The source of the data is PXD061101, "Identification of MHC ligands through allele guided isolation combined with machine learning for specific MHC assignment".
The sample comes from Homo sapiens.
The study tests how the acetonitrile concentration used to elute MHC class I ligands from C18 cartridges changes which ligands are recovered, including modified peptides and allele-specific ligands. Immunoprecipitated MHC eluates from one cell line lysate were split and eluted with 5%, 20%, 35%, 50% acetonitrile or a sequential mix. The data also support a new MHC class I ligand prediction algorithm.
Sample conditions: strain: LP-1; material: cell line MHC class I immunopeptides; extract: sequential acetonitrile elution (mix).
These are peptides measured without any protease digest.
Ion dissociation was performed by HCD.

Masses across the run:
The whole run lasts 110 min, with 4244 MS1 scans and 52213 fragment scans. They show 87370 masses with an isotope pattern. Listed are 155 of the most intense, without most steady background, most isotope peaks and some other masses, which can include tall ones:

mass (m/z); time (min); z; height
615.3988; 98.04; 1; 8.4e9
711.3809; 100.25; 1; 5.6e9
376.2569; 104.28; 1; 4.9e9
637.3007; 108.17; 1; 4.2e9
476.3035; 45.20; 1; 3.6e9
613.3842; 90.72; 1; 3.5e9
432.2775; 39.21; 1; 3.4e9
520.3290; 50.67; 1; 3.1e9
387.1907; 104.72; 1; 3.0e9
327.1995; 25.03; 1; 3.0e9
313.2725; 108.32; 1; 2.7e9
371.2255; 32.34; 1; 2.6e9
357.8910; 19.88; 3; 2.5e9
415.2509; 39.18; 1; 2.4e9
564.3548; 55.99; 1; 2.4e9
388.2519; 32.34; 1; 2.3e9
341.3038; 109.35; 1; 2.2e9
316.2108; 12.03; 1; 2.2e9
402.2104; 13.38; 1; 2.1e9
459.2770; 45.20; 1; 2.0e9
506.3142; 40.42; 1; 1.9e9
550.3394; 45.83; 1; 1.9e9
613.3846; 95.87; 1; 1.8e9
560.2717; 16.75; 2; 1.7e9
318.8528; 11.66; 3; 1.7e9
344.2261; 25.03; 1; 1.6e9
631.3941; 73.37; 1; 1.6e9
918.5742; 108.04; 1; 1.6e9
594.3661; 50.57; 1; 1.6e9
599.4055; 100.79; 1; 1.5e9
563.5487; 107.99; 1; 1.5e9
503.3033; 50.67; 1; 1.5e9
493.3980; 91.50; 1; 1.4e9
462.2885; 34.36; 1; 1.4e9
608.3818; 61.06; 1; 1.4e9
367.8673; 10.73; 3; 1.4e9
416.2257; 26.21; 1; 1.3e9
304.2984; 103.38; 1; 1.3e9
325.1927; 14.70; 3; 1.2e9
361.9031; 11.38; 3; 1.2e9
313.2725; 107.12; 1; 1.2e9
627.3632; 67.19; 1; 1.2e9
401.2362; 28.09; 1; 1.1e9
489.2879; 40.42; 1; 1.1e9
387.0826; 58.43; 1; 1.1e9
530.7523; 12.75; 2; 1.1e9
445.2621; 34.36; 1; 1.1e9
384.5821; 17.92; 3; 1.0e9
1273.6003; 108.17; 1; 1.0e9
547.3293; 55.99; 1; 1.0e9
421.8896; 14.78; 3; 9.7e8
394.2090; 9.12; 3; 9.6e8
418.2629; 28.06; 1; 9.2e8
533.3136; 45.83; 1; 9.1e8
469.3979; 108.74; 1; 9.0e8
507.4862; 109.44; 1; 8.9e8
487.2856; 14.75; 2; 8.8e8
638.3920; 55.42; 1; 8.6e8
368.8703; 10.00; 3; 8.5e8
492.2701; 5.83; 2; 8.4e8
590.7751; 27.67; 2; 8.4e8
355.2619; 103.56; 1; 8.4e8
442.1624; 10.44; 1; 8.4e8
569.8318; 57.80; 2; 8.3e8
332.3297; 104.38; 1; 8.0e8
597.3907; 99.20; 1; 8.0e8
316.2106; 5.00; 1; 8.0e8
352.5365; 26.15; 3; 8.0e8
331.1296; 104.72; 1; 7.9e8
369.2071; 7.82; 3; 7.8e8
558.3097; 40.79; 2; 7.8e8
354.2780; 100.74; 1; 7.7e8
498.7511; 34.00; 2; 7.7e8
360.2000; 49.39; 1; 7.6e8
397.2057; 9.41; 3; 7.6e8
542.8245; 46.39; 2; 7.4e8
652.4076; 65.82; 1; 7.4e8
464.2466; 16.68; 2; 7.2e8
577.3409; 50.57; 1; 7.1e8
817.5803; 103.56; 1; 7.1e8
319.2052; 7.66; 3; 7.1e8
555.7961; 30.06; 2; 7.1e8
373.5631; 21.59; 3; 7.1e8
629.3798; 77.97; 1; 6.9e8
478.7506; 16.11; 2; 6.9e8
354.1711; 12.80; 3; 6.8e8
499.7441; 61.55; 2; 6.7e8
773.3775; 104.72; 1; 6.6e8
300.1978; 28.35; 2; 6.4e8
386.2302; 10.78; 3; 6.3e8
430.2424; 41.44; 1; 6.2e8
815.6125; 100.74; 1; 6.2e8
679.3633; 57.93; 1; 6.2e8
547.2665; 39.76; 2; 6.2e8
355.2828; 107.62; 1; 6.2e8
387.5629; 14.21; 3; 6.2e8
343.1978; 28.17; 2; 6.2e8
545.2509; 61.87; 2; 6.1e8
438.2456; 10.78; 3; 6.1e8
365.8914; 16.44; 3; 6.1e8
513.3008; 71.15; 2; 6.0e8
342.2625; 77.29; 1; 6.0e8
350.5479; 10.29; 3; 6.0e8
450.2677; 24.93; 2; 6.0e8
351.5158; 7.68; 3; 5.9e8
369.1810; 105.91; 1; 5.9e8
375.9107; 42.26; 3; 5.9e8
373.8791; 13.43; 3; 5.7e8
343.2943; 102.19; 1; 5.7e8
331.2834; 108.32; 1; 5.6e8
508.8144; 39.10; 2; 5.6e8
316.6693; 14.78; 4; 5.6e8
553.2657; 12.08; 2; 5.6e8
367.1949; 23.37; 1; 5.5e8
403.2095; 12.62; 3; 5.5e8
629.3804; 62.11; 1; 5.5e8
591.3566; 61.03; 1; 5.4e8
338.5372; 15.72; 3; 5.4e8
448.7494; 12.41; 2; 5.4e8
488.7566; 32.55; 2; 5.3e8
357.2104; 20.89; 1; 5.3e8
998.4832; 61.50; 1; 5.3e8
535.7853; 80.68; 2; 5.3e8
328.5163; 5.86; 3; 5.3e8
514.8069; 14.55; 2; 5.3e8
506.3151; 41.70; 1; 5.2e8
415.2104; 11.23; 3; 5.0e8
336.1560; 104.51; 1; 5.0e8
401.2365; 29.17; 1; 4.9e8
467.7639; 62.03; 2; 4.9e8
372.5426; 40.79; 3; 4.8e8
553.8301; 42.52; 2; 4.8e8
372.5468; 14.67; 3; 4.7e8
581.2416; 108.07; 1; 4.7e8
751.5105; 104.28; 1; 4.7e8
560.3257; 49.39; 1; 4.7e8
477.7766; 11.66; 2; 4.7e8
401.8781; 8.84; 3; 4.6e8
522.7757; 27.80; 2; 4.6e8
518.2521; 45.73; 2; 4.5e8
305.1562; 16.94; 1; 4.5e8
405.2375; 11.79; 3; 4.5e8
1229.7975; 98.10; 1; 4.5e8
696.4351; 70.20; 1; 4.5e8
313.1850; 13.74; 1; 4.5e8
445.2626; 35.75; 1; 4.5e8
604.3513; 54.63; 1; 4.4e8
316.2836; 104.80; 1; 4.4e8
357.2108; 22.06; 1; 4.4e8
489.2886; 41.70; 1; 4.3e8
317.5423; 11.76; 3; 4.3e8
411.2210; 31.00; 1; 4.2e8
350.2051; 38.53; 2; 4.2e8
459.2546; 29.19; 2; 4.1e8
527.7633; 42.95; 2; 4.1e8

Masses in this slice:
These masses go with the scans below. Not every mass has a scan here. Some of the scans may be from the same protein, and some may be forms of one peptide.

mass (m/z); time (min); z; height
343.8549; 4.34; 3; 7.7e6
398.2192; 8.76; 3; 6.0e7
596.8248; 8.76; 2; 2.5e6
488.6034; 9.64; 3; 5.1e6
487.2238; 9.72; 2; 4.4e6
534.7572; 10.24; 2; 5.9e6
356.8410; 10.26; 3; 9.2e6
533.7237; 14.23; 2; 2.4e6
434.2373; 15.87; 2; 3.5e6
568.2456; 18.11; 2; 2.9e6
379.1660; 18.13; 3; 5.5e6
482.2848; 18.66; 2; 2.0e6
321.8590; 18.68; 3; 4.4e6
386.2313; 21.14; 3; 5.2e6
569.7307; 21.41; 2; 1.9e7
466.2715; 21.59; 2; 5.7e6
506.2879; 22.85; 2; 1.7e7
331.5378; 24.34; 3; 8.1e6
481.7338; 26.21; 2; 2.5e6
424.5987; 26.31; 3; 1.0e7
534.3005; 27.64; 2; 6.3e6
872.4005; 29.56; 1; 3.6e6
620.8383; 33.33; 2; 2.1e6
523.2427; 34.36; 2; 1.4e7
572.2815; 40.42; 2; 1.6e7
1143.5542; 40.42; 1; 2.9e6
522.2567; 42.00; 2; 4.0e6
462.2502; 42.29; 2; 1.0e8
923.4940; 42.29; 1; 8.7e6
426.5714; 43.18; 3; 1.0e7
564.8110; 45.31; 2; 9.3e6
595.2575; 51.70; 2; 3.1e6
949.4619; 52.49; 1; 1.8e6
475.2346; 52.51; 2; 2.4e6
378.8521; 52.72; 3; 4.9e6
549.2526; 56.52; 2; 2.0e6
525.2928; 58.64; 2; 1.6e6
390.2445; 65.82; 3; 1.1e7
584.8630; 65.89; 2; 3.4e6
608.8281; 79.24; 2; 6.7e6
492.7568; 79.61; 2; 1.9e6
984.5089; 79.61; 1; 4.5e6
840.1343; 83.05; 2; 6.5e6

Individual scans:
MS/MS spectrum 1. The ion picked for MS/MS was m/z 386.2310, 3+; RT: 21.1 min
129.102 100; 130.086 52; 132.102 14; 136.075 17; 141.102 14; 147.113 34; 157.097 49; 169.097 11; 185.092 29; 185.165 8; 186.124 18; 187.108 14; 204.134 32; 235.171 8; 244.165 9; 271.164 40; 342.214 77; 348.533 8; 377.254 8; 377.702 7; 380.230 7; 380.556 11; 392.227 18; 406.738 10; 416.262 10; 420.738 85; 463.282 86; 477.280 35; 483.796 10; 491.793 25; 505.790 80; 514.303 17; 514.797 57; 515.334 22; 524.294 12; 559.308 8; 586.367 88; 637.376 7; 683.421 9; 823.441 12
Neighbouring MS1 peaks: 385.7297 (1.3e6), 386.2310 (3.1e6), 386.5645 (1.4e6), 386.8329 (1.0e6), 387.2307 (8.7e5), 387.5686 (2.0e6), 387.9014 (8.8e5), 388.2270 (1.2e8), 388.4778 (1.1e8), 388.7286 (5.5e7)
Explained peaks: y1 +K (147.113) | y2 +G (204.134) | b4^2+ (271.164) | b6^2+ +LE (392.227) | b7^2+ +G (420.738) | b8^2+ +I (477.280) | b9^2+ +G (505.790) | y1-H2O (129.102) | y1-NH3 (130.086) | y2-H2O (186.124) | y2-NH3 (187.108) | b4-NH3 (524.294) | b5-NH3 (637.376) | b7-NH3 (823.441) | prec-H2O^3+ (380.230) | prec-NH3^3+ (380.556)
Best match: RLRDLEGIGK
P(correct): 99%

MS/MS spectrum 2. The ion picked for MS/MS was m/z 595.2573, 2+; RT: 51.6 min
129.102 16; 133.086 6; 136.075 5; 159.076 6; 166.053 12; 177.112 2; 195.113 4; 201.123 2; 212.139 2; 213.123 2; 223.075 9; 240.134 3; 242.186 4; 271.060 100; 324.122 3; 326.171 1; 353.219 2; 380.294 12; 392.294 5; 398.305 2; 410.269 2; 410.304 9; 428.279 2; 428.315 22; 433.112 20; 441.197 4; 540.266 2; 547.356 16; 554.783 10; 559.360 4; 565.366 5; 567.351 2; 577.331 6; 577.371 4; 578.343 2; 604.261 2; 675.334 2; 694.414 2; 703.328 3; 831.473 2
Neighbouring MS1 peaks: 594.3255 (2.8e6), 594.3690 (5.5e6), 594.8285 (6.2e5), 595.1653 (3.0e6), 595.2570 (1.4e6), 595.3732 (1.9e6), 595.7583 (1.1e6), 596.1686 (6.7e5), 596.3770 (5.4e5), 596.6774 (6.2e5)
Explained peaks: y1 +M[+15.9949] (166.053) | y2 +G (223.075) | y3 +T (324.122) | b5 (604.261) | b6 +V (703.328) | y2-CH4SO (159.076) | a6 (675.334) | Imm-Y (136.075)
Best match: YPIDDVYTGM[+15.9949]
P(correct): 90%

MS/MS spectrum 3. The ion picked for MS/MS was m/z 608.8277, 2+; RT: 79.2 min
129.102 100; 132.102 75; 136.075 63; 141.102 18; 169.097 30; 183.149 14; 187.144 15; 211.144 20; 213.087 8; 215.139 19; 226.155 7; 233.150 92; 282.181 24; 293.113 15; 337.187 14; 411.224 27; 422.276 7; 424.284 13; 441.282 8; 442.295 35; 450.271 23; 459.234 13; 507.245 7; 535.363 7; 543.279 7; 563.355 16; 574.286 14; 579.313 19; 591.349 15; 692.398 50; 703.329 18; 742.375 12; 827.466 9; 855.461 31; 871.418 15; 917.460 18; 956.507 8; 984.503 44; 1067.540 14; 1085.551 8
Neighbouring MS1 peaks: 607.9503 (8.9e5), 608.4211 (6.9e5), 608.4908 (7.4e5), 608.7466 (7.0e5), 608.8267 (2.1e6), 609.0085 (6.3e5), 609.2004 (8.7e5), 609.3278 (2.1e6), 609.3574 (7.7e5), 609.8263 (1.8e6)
Explained peaks: y1 +L (132.102) | y2 +T (233.150) | b2 +LP (211.144) | b3 +A (282.181) | b5 +PA (450.271) | b6 +L (563.355) | b7 +E (692.398) | b8 +Y (855.461) | b9 +E (984.503) | b10 +T (1085.551) | y2-H2O (215.139) | y4-H2O (507.245) | y8-H2O (917.460) | b10-H2O (1067.540) | a2 (183.149) | a5 (422.276) | a6 (535.363) | a8 (827.466) | a9 (956.507) | int PA-CO (141.102) | int PA (169.097) | int EY (293.113) | int PAPA (337.187) | int PALE (411.224) | int PALEY (574.286) | int PAPALE (579.313) | int PALEYE (703.329) | Imm-Y (136.075)
Best match: LPAPALEYETL
P(correct): 98%

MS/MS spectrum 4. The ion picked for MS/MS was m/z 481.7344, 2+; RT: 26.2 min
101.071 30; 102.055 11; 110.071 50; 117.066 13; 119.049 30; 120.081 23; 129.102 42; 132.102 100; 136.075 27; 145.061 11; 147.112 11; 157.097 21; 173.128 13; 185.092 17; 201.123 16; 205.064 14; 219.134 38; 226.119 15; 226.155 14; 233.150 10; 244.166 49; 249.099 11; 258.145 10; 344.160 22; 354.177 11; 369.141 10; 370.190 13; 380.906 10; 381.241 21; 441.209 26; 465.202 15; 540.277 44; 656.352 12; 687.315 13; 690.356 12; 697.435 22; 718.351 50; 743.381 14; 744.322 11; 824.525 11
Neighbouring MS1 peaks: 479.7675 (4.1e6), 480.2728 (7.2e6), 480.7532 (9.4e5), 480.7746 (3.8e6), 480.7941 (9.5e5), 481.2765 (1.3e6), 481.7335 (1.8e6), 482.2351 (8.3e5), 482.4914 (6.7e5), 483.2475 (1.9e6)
Explained peaks: y1 +L (132.102) | y2 +S (219.134) | b2 +SP (185.092) | b4 +QQ (441.209) | b5 +V (540.277) | b6 +M[+15.9949] (687.315) | y2-H2O (201.123) | y3-H2O (258.145) | a2 (157.097) | int PQQ (354.177) | Imm-Q (101.071)
Best match: SPQQVM[+15.9949]GSL
P(correct): 99%

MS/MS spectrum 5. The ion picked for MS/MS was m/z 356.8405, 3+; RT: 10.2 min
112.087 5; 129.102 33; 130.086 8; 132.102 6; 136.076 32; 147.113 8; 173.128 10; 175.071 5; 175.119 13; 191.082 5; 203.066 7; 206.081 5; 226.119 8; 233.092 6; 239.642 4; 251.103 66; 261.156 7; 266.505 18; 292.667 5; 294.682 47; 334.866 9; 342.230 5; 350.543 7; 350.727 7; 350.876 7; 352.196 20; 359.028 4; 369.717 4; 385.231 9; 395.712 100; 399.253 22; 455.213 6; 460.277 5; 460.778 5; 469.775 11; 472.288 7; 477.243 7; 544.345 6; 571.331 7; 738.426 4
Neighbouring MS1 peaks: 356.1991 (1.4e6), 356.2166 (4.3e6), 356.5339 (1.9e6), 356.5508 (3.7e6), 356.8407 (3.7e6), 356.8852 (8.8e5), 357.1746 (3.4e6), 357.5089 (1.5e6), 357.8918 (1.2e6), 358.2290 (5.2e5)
Explained peaks: y1 +R (175.119) | y5^2+ (294.682) | y6^2+ +D (352.196) | y7^2+ +S (395.712) | y8^2+ +Y (477.243) | y3-NH3 (385.231) | y5-NH3 (571.331) | a2 (251.103) | int SD-CO (175.071) | int SD (203.066) | Imm-R-NH3 (112.087) | Imm-Y (136.076)
Best match: DYSDSVARR
P(correct): 99%

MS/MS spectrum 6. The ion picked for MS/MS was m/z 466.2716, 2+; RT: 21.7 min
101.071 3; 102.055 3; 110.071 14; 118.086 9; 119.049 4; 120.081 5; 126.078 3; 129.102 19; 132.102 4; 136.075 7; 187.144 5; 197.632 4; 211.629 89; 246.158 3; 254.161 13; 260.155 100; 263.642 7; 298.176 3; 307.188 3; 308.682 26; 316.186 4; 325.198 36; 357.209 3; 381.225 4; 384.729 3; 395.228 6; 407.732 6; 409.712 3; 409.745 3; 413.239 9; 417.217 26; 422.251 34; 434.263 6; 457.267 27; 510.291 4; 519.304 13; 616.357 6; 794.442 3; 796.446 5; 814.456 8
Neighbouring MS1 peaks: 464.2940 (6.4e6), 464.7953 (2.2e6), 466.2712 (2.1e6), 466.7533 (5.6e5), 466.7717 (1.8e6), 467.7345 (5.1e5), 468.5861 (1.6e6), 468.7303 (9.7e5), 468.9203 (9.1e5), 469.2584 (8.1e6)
Explained peaks: y1 +V (118.086) | y3 +PT (316.186) | y4 +P (413.239) | y5 +P (510.291) | b2 +RP (254.161) | b3 +A (325.198) | b4 +P (422.251) | b4^2+ (211.629) | b5 +P (519.304) | b5^2+ (260.155) | b6 +P (616.357) | b6^2+ (308.682) | b7^2+ +P (357.209) | b8 +T (814.456) | b8^2+ (407.732) | y3-H2O (298.176) | y4-H2O (395.228) | b3-H2O (307.188) | b8-H2O (796.446) | prec-H2O^2+ (457.267)
Best match: RPAPPPPTV
P(correct): 99%

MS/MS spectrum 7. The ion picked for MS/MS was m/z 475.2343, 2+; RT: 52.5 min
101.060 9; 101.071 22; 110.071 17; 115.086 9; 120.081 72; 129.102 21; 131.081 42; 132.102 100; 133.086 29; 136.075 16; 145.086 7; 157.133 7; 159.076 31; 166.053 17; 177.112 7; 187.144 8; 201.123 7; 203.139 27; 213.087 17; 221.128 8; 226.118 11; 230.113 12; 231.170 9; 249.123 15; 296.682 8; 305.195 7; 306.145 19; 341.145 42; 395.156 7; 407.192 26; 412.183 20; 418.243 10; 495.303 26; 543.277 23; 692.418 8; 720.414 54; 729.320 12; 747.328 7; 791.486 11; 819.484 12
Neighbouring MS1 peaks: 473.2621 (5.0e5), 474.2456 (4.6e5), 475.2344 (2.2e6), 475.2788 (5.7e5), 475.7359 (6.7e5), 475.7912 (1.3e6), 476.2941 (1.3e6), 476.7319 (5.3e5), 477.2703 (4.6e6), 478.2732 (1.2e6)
Explained peaks: y1 +L (132.102) | y2 +A (203.139) | y5 +PDQ (543.277) | b2 +SA (159.076) | b3 +F (306.145) | b4 +T (407.192) | b7 +PDQ (747.328) | b7-H2O (729.320) | a2 (131.081) | int PD (213.087) | int FT-CO (221.128) | int FT (249.123) | int PDQ (341.145) | int PDQA (412.183) | Imm-Q (101.071) | Imm-F (120.081)
Best match: SAFTPDQAL
P(correct): 99%

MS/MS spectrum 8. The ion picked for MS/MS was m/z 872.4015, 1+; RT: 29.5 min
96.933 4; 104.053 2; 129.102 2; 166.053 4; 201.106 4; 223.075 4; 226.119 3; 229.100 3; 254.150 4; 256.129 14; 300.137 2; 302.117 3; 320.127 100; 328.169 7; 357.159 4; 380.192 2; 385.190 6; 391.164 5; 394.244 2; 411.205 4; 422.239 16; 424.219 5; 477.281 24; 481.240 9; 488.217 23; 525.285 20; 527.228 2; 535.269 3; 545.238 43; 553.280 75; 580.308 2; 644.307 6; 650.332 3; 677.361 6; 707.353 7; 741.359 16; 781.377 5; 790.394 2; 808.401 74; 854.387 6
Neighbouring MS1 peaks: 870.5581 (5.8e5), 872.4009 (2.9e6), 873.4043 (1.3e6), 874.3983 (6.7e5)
Explained peaks: y1 +M[+15.9949] (166.053) | y2 +G (223.075) | y3 +P (320.127) | y4 +A (391.164) | y5 +P (488.217) | y6 +G (545.238) | y7 +V (644.307) | y8 +P (741.359) | b2 +MP (229.100) | b3 +V (328.169) | b4 +G (385.190) | b6 +PA (553.280) | b7 +P (650.332) | b8 +G (707.353) | y3-CH4SO (256.129) | y3-H2O (302.117) | y5-CH4SO (424.219) | y6-CH4SO (481.240) | y7-CH4SO (580.308) | y8-CH4SO (677.361) | b6-H2O (535.269) | a2 (201.106) | a6 (525.285) | prec-CH4SO (808.401) | prec-H2O (854.387) | int GPA (226.119) | int PVG (254.150) | int PVGPA (422.239) | Imm-M (104.053)
Best match: MPVGPAPGM[+15.9949]
P(correct): 99%

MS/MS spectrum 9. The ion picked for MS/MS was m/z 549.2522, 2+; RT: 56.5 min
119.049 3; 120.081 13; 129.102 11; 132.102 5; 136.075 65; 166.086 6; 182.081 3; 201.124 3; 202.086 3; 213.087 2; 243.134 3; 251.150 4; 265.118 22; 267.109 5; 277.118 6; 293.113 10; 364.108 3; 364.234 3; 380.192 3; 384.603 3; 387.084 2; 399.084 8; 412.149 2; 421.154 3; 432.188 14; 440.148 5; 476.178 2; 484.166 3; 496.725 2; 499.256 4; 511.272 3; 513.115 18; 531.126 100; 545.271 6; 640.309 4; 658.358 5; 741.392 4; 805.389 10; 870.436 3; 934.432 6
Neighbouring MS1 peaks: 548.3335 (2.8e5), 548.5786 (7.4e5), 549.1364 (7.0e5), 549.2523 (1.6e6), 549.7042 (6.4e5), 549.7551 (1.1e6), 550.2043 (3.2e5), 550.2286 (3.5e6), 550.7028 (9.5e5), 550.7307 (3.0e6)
Explained peaks: y1 +F (166.086) | y3 +HE (432.188) | y4 +L (545.271) | y5 +I (658.358) | y6 +M[+15.9949] (805.389) | y7 +E (934.432) | b2 +YE (293.113) | b3 +M[+15.9949] (440.148) | y2-H2O (277.118) | y6-CH4SO (741.392) | y7-CH4SO (870.436) | a2 (265.118) | a3 (412.149) | int LH (251.150) | int HE (267.109) | int ILH (364.234) | int LHE (380.192) | int M[+15.9949]ILH (511.272) | Imm-F (120.081) | Imm-Y (136.075)
Best match: YEM[+15.9949]ILHEF
P(correct): 99%

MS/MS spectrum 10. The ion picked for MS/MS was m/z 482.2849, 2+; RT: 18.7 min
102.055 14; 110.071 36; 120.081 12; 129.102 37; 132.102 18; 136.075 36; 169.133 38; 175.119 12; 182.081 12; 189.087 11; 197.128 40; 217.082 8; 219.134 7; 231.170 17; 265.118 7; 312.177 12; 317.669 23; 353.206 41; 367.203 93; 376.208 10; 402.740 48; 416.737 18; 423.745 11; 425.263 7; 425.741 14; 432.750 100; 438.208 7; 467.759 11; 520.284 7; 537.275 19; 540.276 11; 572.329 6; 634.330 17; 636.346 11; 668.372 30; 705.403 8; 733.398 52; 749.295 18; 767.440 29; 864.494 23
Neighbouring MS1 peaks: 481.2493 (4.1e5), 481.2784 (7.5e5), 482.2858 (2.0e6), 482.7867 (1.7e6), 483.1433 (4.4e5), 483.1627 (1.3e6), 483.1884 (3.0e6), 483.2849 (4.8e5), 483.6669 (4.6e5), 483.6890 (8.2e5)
Explained peaks: y1 +I (132.102) | y2 +V (231.170) | y5 +GDH (540.276) | y6 +K (668.372) | y7 +V (767.440) | y8 +P (864.494) | y8^2+ (432.750) | b2 +VP (197.128) | b7 (733.398) | b7^2+ (367.203) | b8^2+ +V (416.737) | y8-H2O^2+ (423.745) | a2 (169.133) | a7 (705.403) | int KGDH (438.208) | int PVKGDH (634.330) | Imm-H (110.071)
Best match: VPVKGDHVI
P(correct): 95%

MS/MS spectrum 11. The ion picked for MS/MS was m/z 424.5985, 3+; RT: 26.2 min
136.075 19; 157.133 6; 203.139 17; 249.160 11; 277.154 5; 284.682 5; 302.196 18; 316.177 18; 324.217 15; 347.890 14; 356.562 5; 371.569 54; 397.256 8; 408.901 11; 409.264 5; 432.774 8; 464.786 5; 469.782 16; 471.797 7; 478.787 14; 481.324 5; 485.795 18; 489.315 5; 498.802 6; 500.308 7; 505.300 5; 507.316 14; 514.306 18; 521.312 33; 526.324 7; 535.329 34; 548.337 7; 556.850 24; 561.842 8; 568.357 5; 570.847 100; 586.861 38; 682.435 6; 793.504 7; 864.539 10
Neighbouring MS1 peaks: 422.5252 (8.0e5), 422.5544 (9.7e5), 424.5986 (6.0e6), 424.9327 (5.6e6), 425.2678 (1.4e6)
Explained peaks: y2 +AL (203.139) | y10^2+ (586.861) | b4 (481.324) | b5 +S (568.357) | b5^2+ (284.682) | b7 +PK (793.504) | b7^2+ (397.256) | b8^2+ +Y (478.787) | b9^2+ +L (535.329) | b10^2+ +A (570.847) | b8-H2O^2+ (469.782) | b9-H2O^2+ (526.324) | b10-H2O^2+ (561.842) | int YL-CO (249.160) | int YL (277.154) | Imm-Y (136.075)
Best match: VPRKSPKYLAL
P(correct): 99%

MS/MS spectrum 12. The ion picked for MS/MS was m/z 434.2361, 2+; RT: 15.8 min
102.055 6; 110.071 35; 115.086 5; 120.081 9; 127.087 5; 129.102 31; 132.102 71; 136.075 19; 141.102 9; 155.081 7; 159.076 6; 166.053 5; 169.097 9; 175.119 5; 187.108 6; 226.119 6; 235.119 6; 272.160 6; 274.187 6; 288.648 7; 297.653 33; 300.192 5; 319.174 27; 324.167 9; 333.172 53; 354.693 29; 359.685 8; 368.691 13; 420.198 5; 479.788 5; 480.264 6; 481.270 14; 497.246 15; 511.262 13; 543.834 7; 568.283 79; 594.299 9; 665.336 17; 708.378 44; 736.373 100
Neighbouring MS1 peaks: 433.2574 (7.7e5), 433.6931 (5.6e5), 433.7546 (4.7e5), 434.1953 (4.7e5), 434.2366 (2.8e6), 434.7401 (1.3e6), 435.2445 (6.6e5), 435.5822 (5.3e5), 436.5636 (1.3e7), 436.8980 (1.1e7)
Explained peaks: y1 +I (132.102) | y3 +PA (300.192) | b2 +AP (169.097) | b5 +RGE (511.262) | b6 +G (568.283) | b7 +P (665.336) | b7^2+ (333.172) | b8 +A (736.373) | b8^2+ (368.691) | b7-H2O^2+ (324.167) | b8-H2O^2+ (359.685) | a2 (141.102) | a8 (708.378) | int GP-CO (127.087) | int GP (155.081) | int GPA (226.119) | int PRGEG (497.246) | int PRGEGP (594.299) | Imm-E (102.055)
Best match: APRGEGPAI
P(correct): 95%

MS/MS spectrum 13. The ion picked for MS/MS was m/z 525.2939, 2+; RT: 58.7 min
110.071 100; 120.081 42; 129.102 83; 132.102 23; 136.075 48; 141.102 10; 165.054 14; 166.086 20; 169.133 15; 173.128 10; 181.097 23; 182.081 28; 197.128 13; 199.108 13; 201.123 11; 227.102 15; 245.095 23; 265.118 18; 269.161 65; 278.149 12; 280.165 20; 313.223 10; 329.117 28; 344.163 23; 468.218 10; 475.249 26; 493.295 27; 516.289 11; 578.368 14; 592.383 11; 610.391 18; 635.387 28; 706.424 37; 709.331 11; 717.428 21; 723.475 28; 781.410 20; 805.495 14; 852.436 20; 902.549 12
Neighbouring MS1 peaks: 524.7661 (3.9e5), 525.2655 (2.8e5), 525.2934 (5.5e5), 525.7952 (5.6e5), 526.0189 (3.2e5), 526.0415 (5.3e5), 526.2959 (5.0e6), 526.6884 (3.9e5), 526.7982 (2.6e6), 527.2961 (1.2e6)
Explained peaks: y1 +L (132.102) | y2 +H (269.161) | y5 +PLV (578.368) | y6 +G (635.387) | y7 +A (706.424) | y8 +V (805.495) | y9 +P (902.549) | b2 +M[+15.9949]P (245.095) | b3 +V (344.163) | b2-CH4SO (181.097) | b3-CH4SO (280.165) | b8-CH4SO (717.428) | prec-CH4SO^2+ (493.295) | prec-H2O^2+ (516.289) | Imm-H (110.071)
Best match: M[+15.9949]PVAGPLVHL
P(correct): 99%

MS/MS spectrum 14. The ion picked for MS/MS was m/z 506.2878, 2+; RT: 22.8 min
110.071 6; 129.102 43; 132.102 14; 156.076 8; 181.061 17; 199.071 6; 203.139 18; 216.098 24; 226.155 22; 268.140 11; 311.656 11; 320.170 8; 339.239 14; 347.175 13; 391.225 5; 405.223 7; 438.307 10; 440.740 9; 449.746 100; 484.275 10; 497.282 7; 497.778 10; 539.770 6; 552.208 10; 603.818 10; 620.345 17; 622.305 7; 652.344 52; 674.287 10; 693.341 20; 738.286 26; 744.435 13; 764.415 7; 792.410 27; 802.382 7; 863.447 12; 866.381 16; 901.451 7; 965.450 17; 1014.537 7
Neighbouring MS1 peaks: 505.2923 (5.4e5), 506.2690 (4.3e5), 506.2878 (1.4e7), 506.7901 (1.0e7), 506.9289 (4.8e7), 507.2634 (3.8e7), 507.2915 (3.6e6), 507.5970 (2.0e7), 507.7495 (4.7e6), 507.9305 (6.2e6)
Explained peaks: y1 +L (132.102) | y2 +A (203.139) | y7 (744.435) | b2 +[-17.0265]-QR (268.140) | b5^2+ +TNR (320.170) | b7^2+ +AV (405.223) | b8^2+ +A (440.740) | b5-NH3 (622.305) | b5-NH3^2+ (311.656) | b6-NH3 (693.341) | b6-NH3^2+ (347.175) | b7-NH3 (792.410) | b8-NH3 (863.447) | prec-H2O^2+ (497.282) | prec-NH3^2+ (497.778)
Best match: [-17.0265]-QRTNRAVAL
P(correct): 90%
Likely interfering peptide: SQPKIVKWDRDM[+15.9949]/3 at m/z 506.93, with b2 (216.098) | y4 (552.208) | y5 (738.286) | y6 (866.381) | y7 (965.450)

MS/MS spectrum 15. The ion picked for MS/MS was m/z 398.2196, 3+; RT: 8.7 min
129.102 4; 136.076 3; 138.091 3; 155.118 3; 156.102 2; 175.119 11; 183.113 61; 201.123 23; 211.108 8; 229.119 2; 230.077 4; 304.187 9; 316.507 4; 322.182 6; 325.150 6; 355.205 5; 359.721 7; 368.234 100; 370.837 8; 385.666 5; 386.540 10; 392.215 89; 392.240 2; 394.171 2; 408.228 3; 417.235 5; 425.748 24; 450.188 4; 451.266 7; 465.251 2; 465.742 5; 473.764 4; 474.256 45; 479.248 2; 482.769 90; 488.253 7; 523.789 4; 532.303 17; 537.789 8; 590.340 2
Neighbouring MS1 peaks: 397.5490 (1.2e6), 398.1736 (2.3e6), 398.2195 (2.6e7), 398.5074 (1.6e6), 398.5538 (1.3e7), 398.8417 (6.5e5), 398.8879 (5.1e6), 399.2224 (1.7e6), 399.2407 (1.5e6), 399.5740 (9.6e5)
Explained peaks: y1 +R (175.119) | y3 +YL (451.266) | y4^2+ +R (304.187) | y5^2+ +K (368.234) | y6^2+ +D (425.748) | y7^2+ +N (482.769) | y7^3+ (322.182) | y8^2+ +V (532.303) | y8^3+ (355.205) | b2 +EV (229.119) | y4-NH3 (590.340) | y5-NH3^2+ (359.721) | y6-NH3^2+ (417.235) | y7-H2O^2+ (473.764) | y7-NH3^2+ (474.256) | y8-NH3^2+ (523.789) | b2-H2O (211.108) | b3-H2O (325.150) | a2 (201.123) | prec-H2O^3+ (392.215) | int ND (230.077) | Imm-Y (136.076)
Best match: EVNDKRYLR
P(correct): 99%

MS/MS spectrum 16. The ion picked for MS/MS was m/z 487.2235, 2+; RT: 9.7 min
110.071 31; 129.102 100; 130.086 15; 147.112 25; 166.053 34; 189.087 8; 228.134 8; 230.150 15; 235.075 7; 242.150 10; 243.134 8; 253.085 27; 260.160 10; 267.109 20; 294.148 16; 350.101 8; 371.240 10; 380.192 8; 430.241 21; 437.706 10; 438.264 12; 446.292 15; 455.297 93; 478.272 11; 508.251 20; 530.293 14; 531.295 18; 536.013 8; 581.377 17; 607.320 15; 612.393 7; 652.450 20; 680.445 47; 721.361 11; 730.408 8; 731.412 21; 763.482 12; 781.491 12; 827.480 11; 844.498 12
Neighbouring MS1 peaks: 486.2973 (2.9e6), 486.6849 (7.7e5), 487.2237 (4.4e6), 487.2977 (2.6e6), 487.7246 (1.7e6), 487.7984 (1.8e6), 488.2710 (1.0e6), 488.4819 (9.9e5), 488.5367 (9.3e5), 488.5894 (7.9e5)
Explained peaks: y1 +M[+15.9949] (166.053) | y2 +S (253.085) | b2 +HE (267.109) | b3 +L (380.192) | b4 +Q (508.251) | b5 +V (607.320) | b6 +N (721.361) | y2-CH4SO (189.087) | y2-H2O (235.075) | y3-NH3 (350.101) | Imm-H (110.071)
Best match: HELQVNSM[+15.9949]
P(correct): 99%

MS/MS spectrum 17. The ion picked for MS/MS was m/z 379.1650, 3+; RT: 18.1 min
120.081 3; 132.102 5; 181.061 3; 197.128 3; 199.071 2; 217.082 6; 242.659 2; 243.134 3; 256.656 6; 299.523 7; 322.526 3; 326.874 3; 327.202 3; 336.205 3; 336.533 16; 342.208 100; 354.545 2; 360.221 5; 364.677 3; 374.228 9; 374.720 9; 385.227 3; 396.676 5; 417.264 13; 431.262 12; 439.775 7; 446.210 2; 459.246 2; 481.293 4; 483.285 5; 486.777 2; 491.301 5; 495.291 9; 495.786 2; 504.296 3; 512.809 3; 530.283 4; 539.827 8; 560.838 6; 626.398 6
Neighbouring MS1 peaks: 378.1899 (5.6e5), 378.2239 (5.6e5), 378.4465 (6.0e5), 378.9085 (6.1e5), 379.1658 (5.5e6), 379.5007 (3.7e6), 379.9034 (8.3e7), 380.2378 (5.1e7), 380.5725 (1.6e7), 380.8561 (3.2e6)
Explained peaks: y3 +HRF (459.246) | y4 +A (530.283) | y6^2+ +DM[+15.9949] (396.676) | y7^2+ +V (446.210) | y6-CH4SO^2+ (364.677) | a2 (217.082) | Imm-F (120.081)
Best match: DEVDM[+15.9949]AHRF
P(correct): 90%

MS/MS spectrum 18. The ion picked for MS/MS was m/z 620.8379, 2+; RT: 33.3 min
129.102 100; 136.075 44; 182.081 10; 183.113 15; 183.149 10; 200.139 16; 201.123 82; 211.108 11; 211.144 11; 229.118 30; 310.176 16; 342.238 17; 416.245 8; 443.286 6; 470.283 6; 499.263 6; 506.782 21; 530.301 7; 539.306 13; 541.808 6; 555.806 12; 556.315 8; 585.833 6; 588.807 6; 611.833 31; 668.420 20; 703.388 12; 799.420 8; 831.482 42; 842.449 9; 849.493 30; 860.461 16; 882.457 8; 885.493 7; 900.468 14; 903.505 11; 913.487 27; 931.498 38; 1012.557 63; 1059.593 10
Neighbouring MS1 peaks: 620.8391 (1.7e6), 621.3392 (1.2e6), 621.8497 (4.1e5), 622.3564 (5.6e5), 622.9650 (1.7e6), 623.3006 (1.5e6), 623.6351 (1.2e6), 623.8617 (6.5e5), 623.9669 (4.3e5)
Explained peaks: y1 +Y (182.081) | y2 +K (310.176) | y8 (849.493) | y9 +Y (1012.557) | y9^2+ (506.782) | y10^2+ +V (556.315) | b2 +EV (229.118) | b8 (860.461) | b9 +A (931.498) | b10 +K (1059.593) | b10^2+ (530.301) | b2-H2O (211.108) | b8-H2O (842.449) | b9-H2O (913.487) | a2 (201.123) | a9 (903.505) | prec-H2O^2+ (611.833) | int AK (200.139) | Imm-Y (136.075)
Best match: EVYGARLAAKY
P(correct): 99%

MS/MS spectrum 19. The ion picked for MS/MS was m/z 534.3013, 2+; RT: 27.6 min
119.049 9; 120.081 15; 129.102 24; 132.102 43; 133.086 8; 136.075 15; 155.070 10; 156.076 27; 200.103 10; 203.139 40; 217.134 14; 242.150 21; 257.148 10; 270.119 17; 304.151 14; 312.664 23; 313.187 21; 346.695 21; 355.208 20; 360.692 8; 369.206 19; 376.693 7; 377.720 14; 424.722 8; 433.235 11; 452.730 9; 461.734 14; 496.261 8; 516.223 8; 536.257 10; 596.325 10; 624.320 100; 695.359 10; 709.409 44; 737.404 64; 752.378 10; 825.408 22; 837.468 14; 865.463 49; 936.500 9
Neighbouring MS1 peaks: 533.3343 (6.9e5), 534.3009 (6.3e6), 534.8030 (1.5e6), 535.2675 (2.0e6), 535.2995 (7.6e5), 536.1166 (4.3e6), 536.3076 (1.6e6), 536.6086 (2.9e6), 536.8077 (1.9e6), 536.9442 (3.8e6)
Explained peaks: y1 +L (132.102) | y2 +A (203.139) | b5 (496.261) | b6 +Q (624.320) | b6^2+ (312.664) | b7 +I (737.404) | b7^2+ (369.206) | b8 +Q (865.463) | b8^2+ (433.235) | b9 +A (936.500) | y3-H2O (313.187) | b6-NH3^2+ (304.151) | b7-NH3^2+ (360.692) | b8-NH3^2+ (424.722) | a6 (596.325) | a7 (709.409) | a8 (837.468) | int AQ (200.103) | int QI (242.150)
Best match: GPRNAQIQAL
P(correct): 90%

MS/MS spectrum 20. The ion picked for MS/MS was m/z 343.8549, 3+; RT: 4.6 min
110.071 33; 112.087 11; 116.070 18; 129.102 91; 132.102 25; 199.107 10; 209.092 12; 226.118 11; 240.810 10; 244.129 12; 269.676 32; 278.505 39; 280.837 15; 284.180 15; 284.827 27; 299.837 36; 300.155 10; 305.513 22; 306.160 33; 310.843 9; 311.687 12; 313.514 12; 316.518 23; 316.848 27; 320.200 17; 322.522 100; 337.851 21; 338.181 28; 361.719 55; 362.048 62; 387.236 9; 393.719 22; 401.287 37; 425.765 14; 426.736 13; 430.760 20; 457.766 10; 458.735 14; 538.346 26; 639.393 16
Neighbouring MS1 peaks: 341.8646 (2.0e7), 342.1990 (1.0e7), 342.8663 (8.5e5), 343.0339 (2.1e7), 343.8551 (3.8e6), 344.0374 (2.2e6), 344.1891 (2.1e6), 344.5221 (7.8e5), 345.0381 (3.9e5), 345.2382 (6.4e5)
Explained peaks: y1 +L (132.102) | y3 +RI (401.287) | y4 +H (538.346) | y4^2+ (269.676) | y5 +T (639.393) | y5^2+ (320.200) | y6^2+ +M[+15.9949] (393.719) | y7^2+ +K (457.766) | y7^3+ (305.513) | b2 +DK (244.129) | y5-NH3^2+ (311.687) | y6-CH4SO^2+ (361.719) | y7-CH4SO^2+ (425.765) | b2-H2O (226.118) | prec-CH4SO^3+ (322.522) | prec-H2O^3+ (337.851) | prec-NH3^3+ (338.181) | Imm-H (110.071) | Imm-R-NH3 (112.087)
Best match: DKM[+15.9949]THRIL
P(correct): 99%

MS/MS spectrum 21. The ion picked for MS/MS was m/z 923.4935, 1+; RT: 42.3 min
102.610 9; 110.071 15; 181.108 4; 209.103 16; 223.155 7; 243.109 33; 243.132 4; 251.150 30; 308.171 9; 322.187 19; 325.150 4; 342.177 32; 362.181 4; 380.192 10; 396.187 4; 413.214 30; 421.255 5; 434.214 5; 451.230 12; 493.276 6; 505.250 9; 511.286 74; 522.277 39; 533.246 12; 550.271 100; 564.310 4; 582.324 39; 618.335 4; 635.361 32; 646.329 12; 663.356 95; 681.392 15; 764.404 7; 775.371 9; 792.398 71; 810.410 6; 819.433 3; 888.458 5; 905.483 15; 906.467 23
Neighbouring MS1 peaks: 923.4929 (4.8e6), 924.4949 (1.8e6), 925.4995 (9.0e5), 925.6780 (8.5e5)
Explained peaks: y4 (511.286) | y5 +A (582.324) | y6 +V (681.392) | b2 +NQ (243.109) | b3 +V (342.177) | b4 +A (413.214) | b5 +H (550.271) | b6 +L (663.356) | b7 +E (792.398) | y2-H2O (243.132) | y4-H2O (493.276) | y5-H2O (564.310) | b4-NH3 (396.187) | b5-NH3 (533.246) | b6-NH3 (646.329) | b7-NH3 (775.371) | a5 (522.277) | a6 (635.361) | a7 (764.404) | prec-H2O (905.483) | prec-NH3 (906.467) | int AH-CO (181.108) | int AH (209.103) | int HL-CO (223.155) | int HL (251.150) | int VAH (308.171) | int AHL (322.187) | int HLE-H2O (362.181) | int HLE (380.192) | int VAHL (421.255) | int AHLE (451.230) | Imm-H (110.071)
Best match: NQVAHLEL
P(correct): 99%

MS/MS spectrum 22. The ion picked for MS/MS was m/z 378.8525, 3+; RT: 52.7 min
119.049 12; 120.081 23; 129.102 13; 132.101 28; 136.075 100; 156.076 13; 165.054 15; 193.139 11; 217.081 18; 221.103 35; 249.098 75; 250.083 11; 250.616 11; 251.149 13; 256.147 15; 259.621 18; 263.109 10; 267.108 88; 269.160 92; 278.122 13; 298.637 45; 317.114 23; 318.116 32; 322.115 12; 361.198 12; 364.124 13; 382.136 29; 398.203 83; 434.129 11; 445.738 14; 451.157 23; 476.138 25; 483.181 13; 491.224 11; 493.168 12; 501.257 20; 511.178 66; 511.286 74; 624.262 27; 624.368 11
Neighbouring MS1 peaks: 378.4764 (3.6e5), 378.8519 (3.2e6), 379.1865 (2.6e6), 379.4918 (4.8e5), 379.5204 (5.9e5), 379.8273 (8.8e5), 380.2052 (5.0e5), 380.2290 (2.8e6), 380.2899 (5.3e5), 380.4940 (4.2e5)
Explained peaks: y1 +L (132.101) | y2 +H (269.160) | y3 +E (398.203) | y4 +L (511.286) | y4^2+ (256.147) | y5 +L (624.368) | y7^2+ +HE (445.738) | b3 +DEH (382.136) | b4 +E (511.178) | b5 +L (624.262) | y2-H2O (251.149) | y8-H2O^2+ (501.257) | b3-H2O (364.124) | b4-H2O (493.168) | a2 (217.081) | a4 (483.181) | int EH-H2O (249.098) | int EH (267.108)
Best match: DEHELLEHL
P(correct): 99%

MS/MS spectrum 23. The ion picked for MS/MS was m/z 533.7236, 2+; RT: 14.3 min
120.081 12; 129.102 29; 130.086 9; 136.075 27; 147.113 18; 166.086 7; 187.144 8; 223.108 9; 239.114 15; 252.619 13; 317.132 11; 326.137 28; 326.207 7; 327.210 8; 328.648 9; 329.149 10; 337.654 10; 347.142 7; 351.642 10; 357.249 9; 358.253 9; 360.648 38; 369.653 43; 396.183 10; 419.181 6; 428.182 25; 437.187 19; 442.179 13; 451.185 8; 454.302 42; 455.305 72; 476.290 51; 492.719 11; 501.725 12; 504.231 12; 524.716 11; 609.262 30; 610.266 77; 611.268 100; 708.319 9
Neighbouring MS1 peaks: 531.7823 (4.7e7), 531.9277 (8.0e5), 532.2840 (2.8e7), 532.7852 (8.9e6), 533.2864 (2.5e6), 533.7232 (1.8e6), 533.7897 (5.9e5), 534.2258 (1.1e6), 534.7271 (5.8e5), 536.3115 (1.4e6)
Explained peaks: y1 +F (166.086) | y2 +Y (329.149) | b2 +HT (239.114) | b5 +AGH (504.231) | b5^2+ (252.619) | b6^2+ +M[+15.9949] (326.137) | b7^2+ +S (369.653) | b8^2+ +Y (451.185) | b6-H2O^2+ (317.132) | b7-H2O^2+ (360.648) | b8-H2O^2+ (442.179) | prec-CH4SO^2+ (501.725) | prec-H2O^2+ (524.716) | Imm-F (120.081) | Imm-Y (136.075)
Best match: HTAGHM[+15.9949]SYF
P(correct): 99%

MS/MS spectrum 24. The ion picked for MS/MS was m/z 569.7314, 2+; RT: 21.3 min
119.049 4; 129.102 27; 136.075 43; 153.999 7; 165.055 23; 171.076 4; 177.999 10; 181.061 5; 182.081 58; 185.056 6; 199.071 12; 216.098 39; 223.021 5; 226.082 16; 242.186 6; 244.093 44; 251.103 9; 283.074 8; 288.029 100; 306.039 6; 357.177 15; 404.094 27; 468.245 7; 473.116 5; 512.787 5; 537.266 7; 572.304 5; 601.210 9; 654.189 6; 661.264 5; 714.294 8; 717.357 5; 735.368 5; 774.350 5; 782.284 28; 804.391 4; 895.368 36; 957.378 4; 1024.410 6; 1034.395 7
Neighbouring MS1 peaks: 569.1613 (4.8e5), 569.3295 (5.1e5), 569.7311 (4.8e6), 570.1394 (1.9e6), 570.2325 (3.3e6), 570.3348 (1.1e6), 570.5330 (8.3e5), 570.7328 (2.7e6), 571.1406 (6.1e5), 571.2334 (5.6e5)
Explained peaks: no assignments
Best match: no reliable match

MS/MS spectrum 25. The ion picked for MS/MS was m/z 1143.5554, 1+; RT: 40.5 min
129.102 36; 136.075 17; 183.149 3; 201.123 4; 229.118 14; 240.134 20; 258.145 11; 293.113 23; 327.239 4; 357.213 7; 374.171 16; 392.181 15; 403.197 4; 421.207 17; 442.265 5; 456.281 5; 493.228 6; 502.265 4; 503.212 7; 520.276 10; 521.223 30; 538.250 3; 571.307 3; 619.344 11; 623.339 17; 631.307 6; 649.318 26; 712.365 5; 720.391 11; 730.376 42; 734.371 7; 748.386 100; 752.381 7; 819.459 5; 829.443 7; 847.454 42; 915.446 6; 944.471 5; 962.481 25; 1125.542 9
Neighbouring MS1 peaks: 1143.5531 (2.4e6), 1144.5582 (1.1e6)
Explained peaks: y5 (623.339) | y6 +E (752.381) | y7 +Y (915.446) | b2 +EV (229.118) | b3 +Y (392.181) | b4 +E (521.223) | b5 +K (649.318) | b6 +V (748.386) | b7 +V (847.454) | b8 +D (962.481) | y6-H2O (734.371) | b4-H2O (503.212) | b5-H2O (631.307) | b6-H2O (730.376) | b7-H2O (829.443) | b8-H2O (944.471) | a2 (201.123) | a4 (493.228) | a6 (720.391) | a7 (819.459) | prec-H2O (1125.542) | int EK-H2O (240.134) | int EK (258.145) | int YE (293.113) | int KVV (327.239) | int EKV (357.213) | int YEK-H2O (403.197) | int YEK (421.207) | int KVVD (442.265) | int EKVV (456.281) | int VYEK (520.276) | Imm-Y (136.075)
Best match: EVYEKVVDY
P(correct): 99%

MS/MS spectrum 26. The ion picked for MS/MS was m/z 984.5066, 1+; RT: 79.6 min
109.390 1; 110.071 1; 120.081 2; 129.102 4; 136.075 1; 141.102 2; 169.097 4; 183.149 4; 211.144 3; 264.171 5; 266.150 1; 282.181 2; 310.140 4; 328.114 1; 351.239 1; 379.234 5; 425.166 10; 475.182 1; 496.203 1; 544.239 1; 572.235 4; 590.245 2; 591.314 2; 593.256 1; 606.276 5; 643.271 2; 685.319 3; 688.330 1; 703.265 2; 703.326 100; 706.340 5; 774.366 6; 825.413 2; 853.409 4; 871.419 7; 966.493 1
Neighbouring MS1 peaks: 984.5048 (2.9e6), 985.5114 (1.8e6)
Explained peaks: y5 (606.276) | y6 +P (703.326) | y7 +A (774.366) | y8 +P (871.419) | b2 +LP (211.144) | b3 +A (282.181) | b4 +P (379.234) | b6 +PD (591.314) | b7 +D (706.340) | b8 +F (853.409) | y6-H2O (685.319) | b7-H2O (688.330) | a2 (183.149) | a4 (351.239) | a8 (825.413) | prec-H2O (966.493) | int PA-CO (141.102) | int PA (169.097) | int PAP (266.150) | int PPD (310.140) | int PDD (328.114) | int PPDD (425.166) | int PDDF (475.182) | int PPDDF (572.235) | int PAPPDD (593.256) | Imm-F (120.081)
Best match: LPAPPDDFL
P(correct): 99%

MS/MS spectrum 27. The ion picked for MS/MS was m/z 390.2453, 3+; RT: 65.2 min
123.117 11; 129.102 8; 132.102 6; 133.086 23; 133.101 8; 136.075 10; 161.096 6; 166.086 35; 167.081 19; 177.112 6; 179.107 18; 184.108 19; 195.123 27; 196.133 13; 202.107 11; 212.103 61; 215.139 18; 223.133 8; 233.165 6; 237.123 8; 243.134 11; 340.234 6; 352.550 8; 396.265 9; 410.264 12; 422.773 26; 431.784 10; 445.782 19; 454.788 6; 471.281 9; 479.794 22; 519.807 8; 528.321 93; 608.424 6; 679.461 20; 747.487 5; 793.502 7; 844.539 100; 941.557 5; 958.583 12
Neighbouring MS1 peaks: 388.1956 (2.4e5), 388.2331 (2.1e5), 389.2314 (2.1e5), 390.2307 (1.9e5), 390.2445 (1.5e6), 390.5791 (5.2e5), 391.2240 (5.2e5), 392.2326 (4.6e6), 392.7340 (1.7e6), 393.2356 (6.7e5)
Explained peaks: y1 +F (166.086) | y2 +A (237.123) | y6 (747.487) | y7 +P (844.539) | y7^2+ (422.773) | y8 +N (958.583) | y8^2+ (479.794) | y9^2+ +P (528.321) | y9^3+ (352.550) | b7^2+ (410.264) | y8-NH3 (941.557) | y8-NH3^2+ (471.281) | y9-NH3^2+ (519.807) | int PN-CO (184.108) | int PN (212.103) | int PKRLL (608.424) | int PKRLLA (679.461)
Best match: LPNPKRLLAF
P(correct): 99%

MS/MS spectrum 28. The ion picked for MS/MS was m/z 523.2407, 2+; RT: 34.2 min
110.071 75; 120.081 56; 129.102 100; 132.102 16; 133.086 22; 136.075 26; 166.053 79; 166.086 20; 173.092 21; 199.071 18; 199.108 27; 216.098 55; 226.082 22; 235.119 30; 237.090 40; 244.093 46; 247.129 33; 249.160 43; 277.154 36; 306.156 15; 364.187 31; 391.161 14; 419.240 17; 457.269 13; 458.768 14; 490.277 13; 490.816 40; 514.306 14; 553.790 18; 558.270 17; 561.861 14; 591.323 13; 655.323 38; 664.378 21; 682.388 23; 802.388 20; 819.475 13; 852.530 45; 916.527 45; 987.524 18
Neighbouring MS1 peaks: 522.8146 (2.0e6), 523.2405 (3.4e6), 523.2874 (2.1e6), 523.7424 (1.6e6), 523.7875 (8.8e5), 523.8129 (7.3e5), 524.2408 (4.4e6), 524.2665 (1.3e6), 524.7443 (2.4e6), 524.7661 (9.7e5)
Explained peaks: y1 +M[+15.9949] (166.053) | y2 +A (237.090) | y5 +HAI (558.270) | y6 +P (655.323) | y7 +F (802.388) | b2 +NE (244.093) | b3 +F (391.161) | y2-CH4SO (173.092) | y6-CH4SO (591.323) | b2-H2O (226.082) | a2 (216.098) | int PHA (306.156) | int PHAI (419.240) | int PHAIA (490.277) | Imm-H (110.071) | Imm-F (120.081)
Best match: NEFPHAIAM[+15.9949]
P(correct): 99%

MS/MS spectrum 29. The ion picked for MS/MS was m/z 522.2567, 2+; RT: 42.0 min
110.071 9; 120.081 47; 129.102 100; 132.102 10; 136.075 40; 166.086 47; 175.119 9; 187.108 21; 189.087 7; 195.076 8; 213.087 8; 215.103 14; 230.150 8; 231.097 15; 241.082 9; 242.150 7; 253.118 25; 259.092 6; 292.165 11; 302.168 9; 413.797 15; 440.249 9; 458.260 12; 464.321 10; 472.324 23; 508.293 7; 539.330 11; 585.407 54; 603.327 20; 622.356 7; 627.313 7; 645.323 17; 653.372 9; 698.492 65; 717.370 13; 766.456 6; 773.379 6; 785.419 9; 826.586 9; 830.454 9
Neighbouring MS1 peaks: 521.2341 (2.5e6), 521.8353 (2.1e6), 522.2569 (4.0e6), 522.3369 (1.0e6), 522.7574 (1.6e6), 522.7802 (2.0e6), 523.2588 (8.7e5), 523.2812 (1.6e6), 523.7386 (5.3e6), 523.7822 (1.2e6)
Explained peaks: y1 +F (166.086) | y2 +S (253.118) | y5 +KIQ (622.356) | y6 +Y (785.419) | b2 +EE (259.092) | b2-H2O (241.082) | b5-H2O (645.323) | b6-H2O (773.379) | a2 (231.097) | Imm-F (120.081) | Imm-Y (136.075)
Best match: EEYKIQSF
P(correct): 98%

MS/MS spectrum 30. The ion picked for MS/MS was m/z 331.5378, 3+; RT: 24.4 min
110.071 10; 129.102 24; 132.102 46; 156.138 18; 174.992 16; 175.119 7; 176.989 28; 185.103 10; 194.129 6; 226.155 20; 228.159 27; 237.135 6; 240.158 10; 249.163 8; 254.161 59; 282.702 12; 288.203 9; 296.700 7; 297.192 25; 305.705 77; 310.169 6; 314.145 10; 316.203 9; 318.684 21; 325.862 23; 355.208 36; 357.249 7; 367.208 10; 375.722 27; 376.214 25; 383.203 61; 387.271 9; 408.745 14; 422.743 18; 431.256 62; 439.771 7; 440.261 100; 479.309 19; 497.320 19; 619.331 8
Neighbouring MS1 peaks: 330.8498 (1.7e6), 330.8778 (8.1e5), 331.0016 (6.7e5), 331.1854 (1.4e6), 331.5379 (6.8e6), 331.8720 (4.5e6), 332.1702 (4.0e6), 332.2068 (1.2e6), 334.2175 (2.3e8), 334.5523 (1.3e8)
Explained peaks: y1 +L (132.102) | y3 +PK (357.249) | y5^2+ +PR (305.705) | b2 +PR (254.161) | b3 +E (383.203) | b5^2+ +PR (318.684) | b6^2+ +P (367.208) | b7^2+ +K (431.256) | y5-NH3^2+ (297.192) | b2-NH3 (237.135) | b5-NH3 (619.331) | b5-NH3^2+ (310.169) | b7-NH3^2+ (422.743) | a3 (355.208) | prec-NH3^3+ (325.862) | int PK (226.155) | int PRPK (479.309)
Best match: PREPRPKL
P(correct): 95%

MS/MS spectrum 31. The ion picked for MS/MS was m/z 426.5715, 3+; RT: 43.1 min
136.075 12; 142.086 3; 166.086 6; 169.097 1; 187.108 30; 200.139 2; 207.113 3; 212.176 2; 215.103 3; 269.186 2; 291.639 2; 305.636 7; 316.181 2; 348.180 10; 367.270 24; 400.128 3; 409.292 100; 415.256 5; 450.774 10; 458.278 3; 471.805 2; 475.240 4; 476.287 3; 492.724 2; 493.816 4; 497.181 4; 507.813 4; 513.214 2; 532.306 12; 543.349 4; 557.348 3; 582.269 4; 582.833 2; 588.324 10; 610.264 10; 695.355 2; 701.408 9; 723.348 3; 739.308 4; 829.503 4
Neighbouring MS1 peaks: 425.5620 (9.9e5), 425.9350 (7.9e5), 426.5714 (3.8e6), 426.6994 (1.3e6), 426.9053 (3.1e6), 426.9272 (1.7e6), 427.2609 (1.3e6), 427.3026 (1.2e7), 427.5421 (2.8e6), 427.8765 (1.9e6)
Explained peaks: y3 +HRY (475.240) | y4 +L (588.324) | y5 +L (701.408) | y6 +K (829.503) | y6^2+ (415.256) | y7^2+ +A (450.774) | y8^2+ +Y (532.306) | b2 +DV (215.103) | a2 (187.108) | int YAKL (476.287) | Imm-Y (136.075)
Best match: DVYAKLLHRY
P(correct): 99%

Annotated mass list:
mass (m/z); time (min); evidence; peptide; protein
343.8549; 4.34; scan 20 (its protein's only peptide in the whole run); DKM[+15.9949]THRIL; GPANK1 (rests on one peptide)
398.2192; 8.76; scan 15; EVNDKRYLR; BMI1
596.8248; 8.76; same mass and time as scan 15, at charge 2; EVNDKRYLR; BMI1
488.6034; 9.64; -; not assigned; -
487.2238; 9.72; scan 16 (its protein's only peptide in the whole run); HELQVNSM[+15.9949]; SLC35E3 (rests on one peptide)
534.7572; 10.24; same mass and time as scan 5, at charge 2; DYSDSVARR; TAPT1
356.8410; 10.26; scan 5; DYSDSVARR; TAPT1
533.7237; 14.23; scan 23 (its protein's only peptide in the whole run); HTAGHM[+15.9949]SYF; HAGHL (rests on one peptide)
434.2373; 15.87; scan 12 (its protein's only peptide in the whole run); APRGEGPAI; PPFIA3 (rests on one peptide)
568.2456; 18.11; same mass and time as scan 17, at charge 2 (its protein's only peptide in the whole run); DEVDM[+15.9949]AHRF; ADPRS (rests on one peptide)
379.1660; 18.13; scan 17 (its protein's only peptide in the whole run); DEVDM[+15.9949]AHRF; ADPRS (rests on one peptide)
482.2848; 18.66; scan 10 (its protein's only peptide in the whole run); VPVKGDHVI; EXOSC3 (rests on one peptide)
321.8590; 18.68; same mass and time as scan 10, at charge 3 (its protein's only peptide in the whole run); VPVKGDHVI; EXOSC3 (rests on one peptide)
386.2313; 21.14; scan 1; RLRDLEGIGK; DST
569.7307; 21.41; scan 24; not assigned; -
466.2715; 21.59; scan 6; RPAPPPPTV; ADAM15
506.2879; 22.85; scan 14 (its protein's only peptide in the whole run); [-17.0265]-QRTNRAVAL; GRN (rests on one peptide)
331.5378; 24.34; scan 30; PREPRPKL; ZFP36L2
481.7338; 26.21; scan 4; SPQQVM[+15.9949]GSL; CIAO3 (or a close relative)
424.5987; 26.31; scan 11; VPRKSPKYLAL; POGZ
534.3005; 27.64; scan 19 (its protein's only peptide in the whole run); GPRNAQIQAL; ZNF274 (rests on one peptide)
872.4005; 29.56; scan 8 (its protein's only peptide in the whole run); MPVGPAPGM[+15.9949]; SNRPC (rests on one peptide)
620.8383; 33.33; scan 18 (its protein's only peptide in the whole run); EVYGARLAAKY; GOPC (rests on one peptide)
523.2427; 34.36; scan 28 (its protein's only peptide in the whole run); NEFPHAIAM[+15.9949]; DOCK4 (rests on one peptide)
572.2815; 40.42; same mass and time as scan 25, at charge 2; EVYEKVVDY; ZNF292
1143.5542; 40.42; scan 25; EVYEKVVDY; ZNF292
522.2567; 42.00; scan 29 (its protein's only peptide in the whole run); EEYKIQSF; MIF4GD (rests on one peptide)
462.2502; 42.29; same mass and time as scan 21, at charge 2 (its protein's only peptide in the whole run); NQVAHLEL; SPAG5 (rests on one peptide)
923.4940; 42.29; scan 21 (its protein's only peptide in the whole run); NQVAHLEL; SPAG5 (rests on one peptide)
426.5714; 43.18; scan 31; DVYAKLLHRY; FBXO31
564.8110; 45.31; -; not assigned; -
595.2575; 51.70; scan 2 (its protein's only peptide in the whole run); YPIDDVYTGM[+15.9949]; B3GNT2 (rests on one peptide)
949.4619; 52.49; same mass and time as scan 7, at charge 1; SAFTPDQAL; EPG5
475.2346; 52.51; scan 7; SAFTPDQAL; EPG5
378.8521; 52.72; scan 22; DEHELLEHL; LRRC42
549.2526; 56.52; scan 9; YEM[+15.9949]ILHEF; VPS41
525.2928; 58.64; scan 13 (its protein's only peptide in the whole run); M[+15.9949]PVAGPLVHL; MCCC1 (rests on one peptide)
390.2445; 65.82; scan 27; LPNPKRLLAF; TIAM1
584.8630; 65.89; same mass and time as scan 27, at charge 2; LPNPKRLLAF; TIAM1
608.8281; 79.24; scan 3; LPAPALEYETL; DST
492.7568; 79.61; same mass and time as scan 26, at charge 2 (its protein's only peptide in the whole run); LPAPPDDFL; APBB1IP (rests on one peptide)
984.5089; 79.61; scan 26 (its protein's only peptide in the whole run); LPAPPDDFL; APBB1IP (rests on one peptide)
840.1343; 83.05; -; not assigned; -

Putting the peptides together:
- Scans 1 and 3: 2 peptides of Dystonin (DST, Q03001). These scans cover residues 1281-1290 and 5963-5973 of its 7570 residues.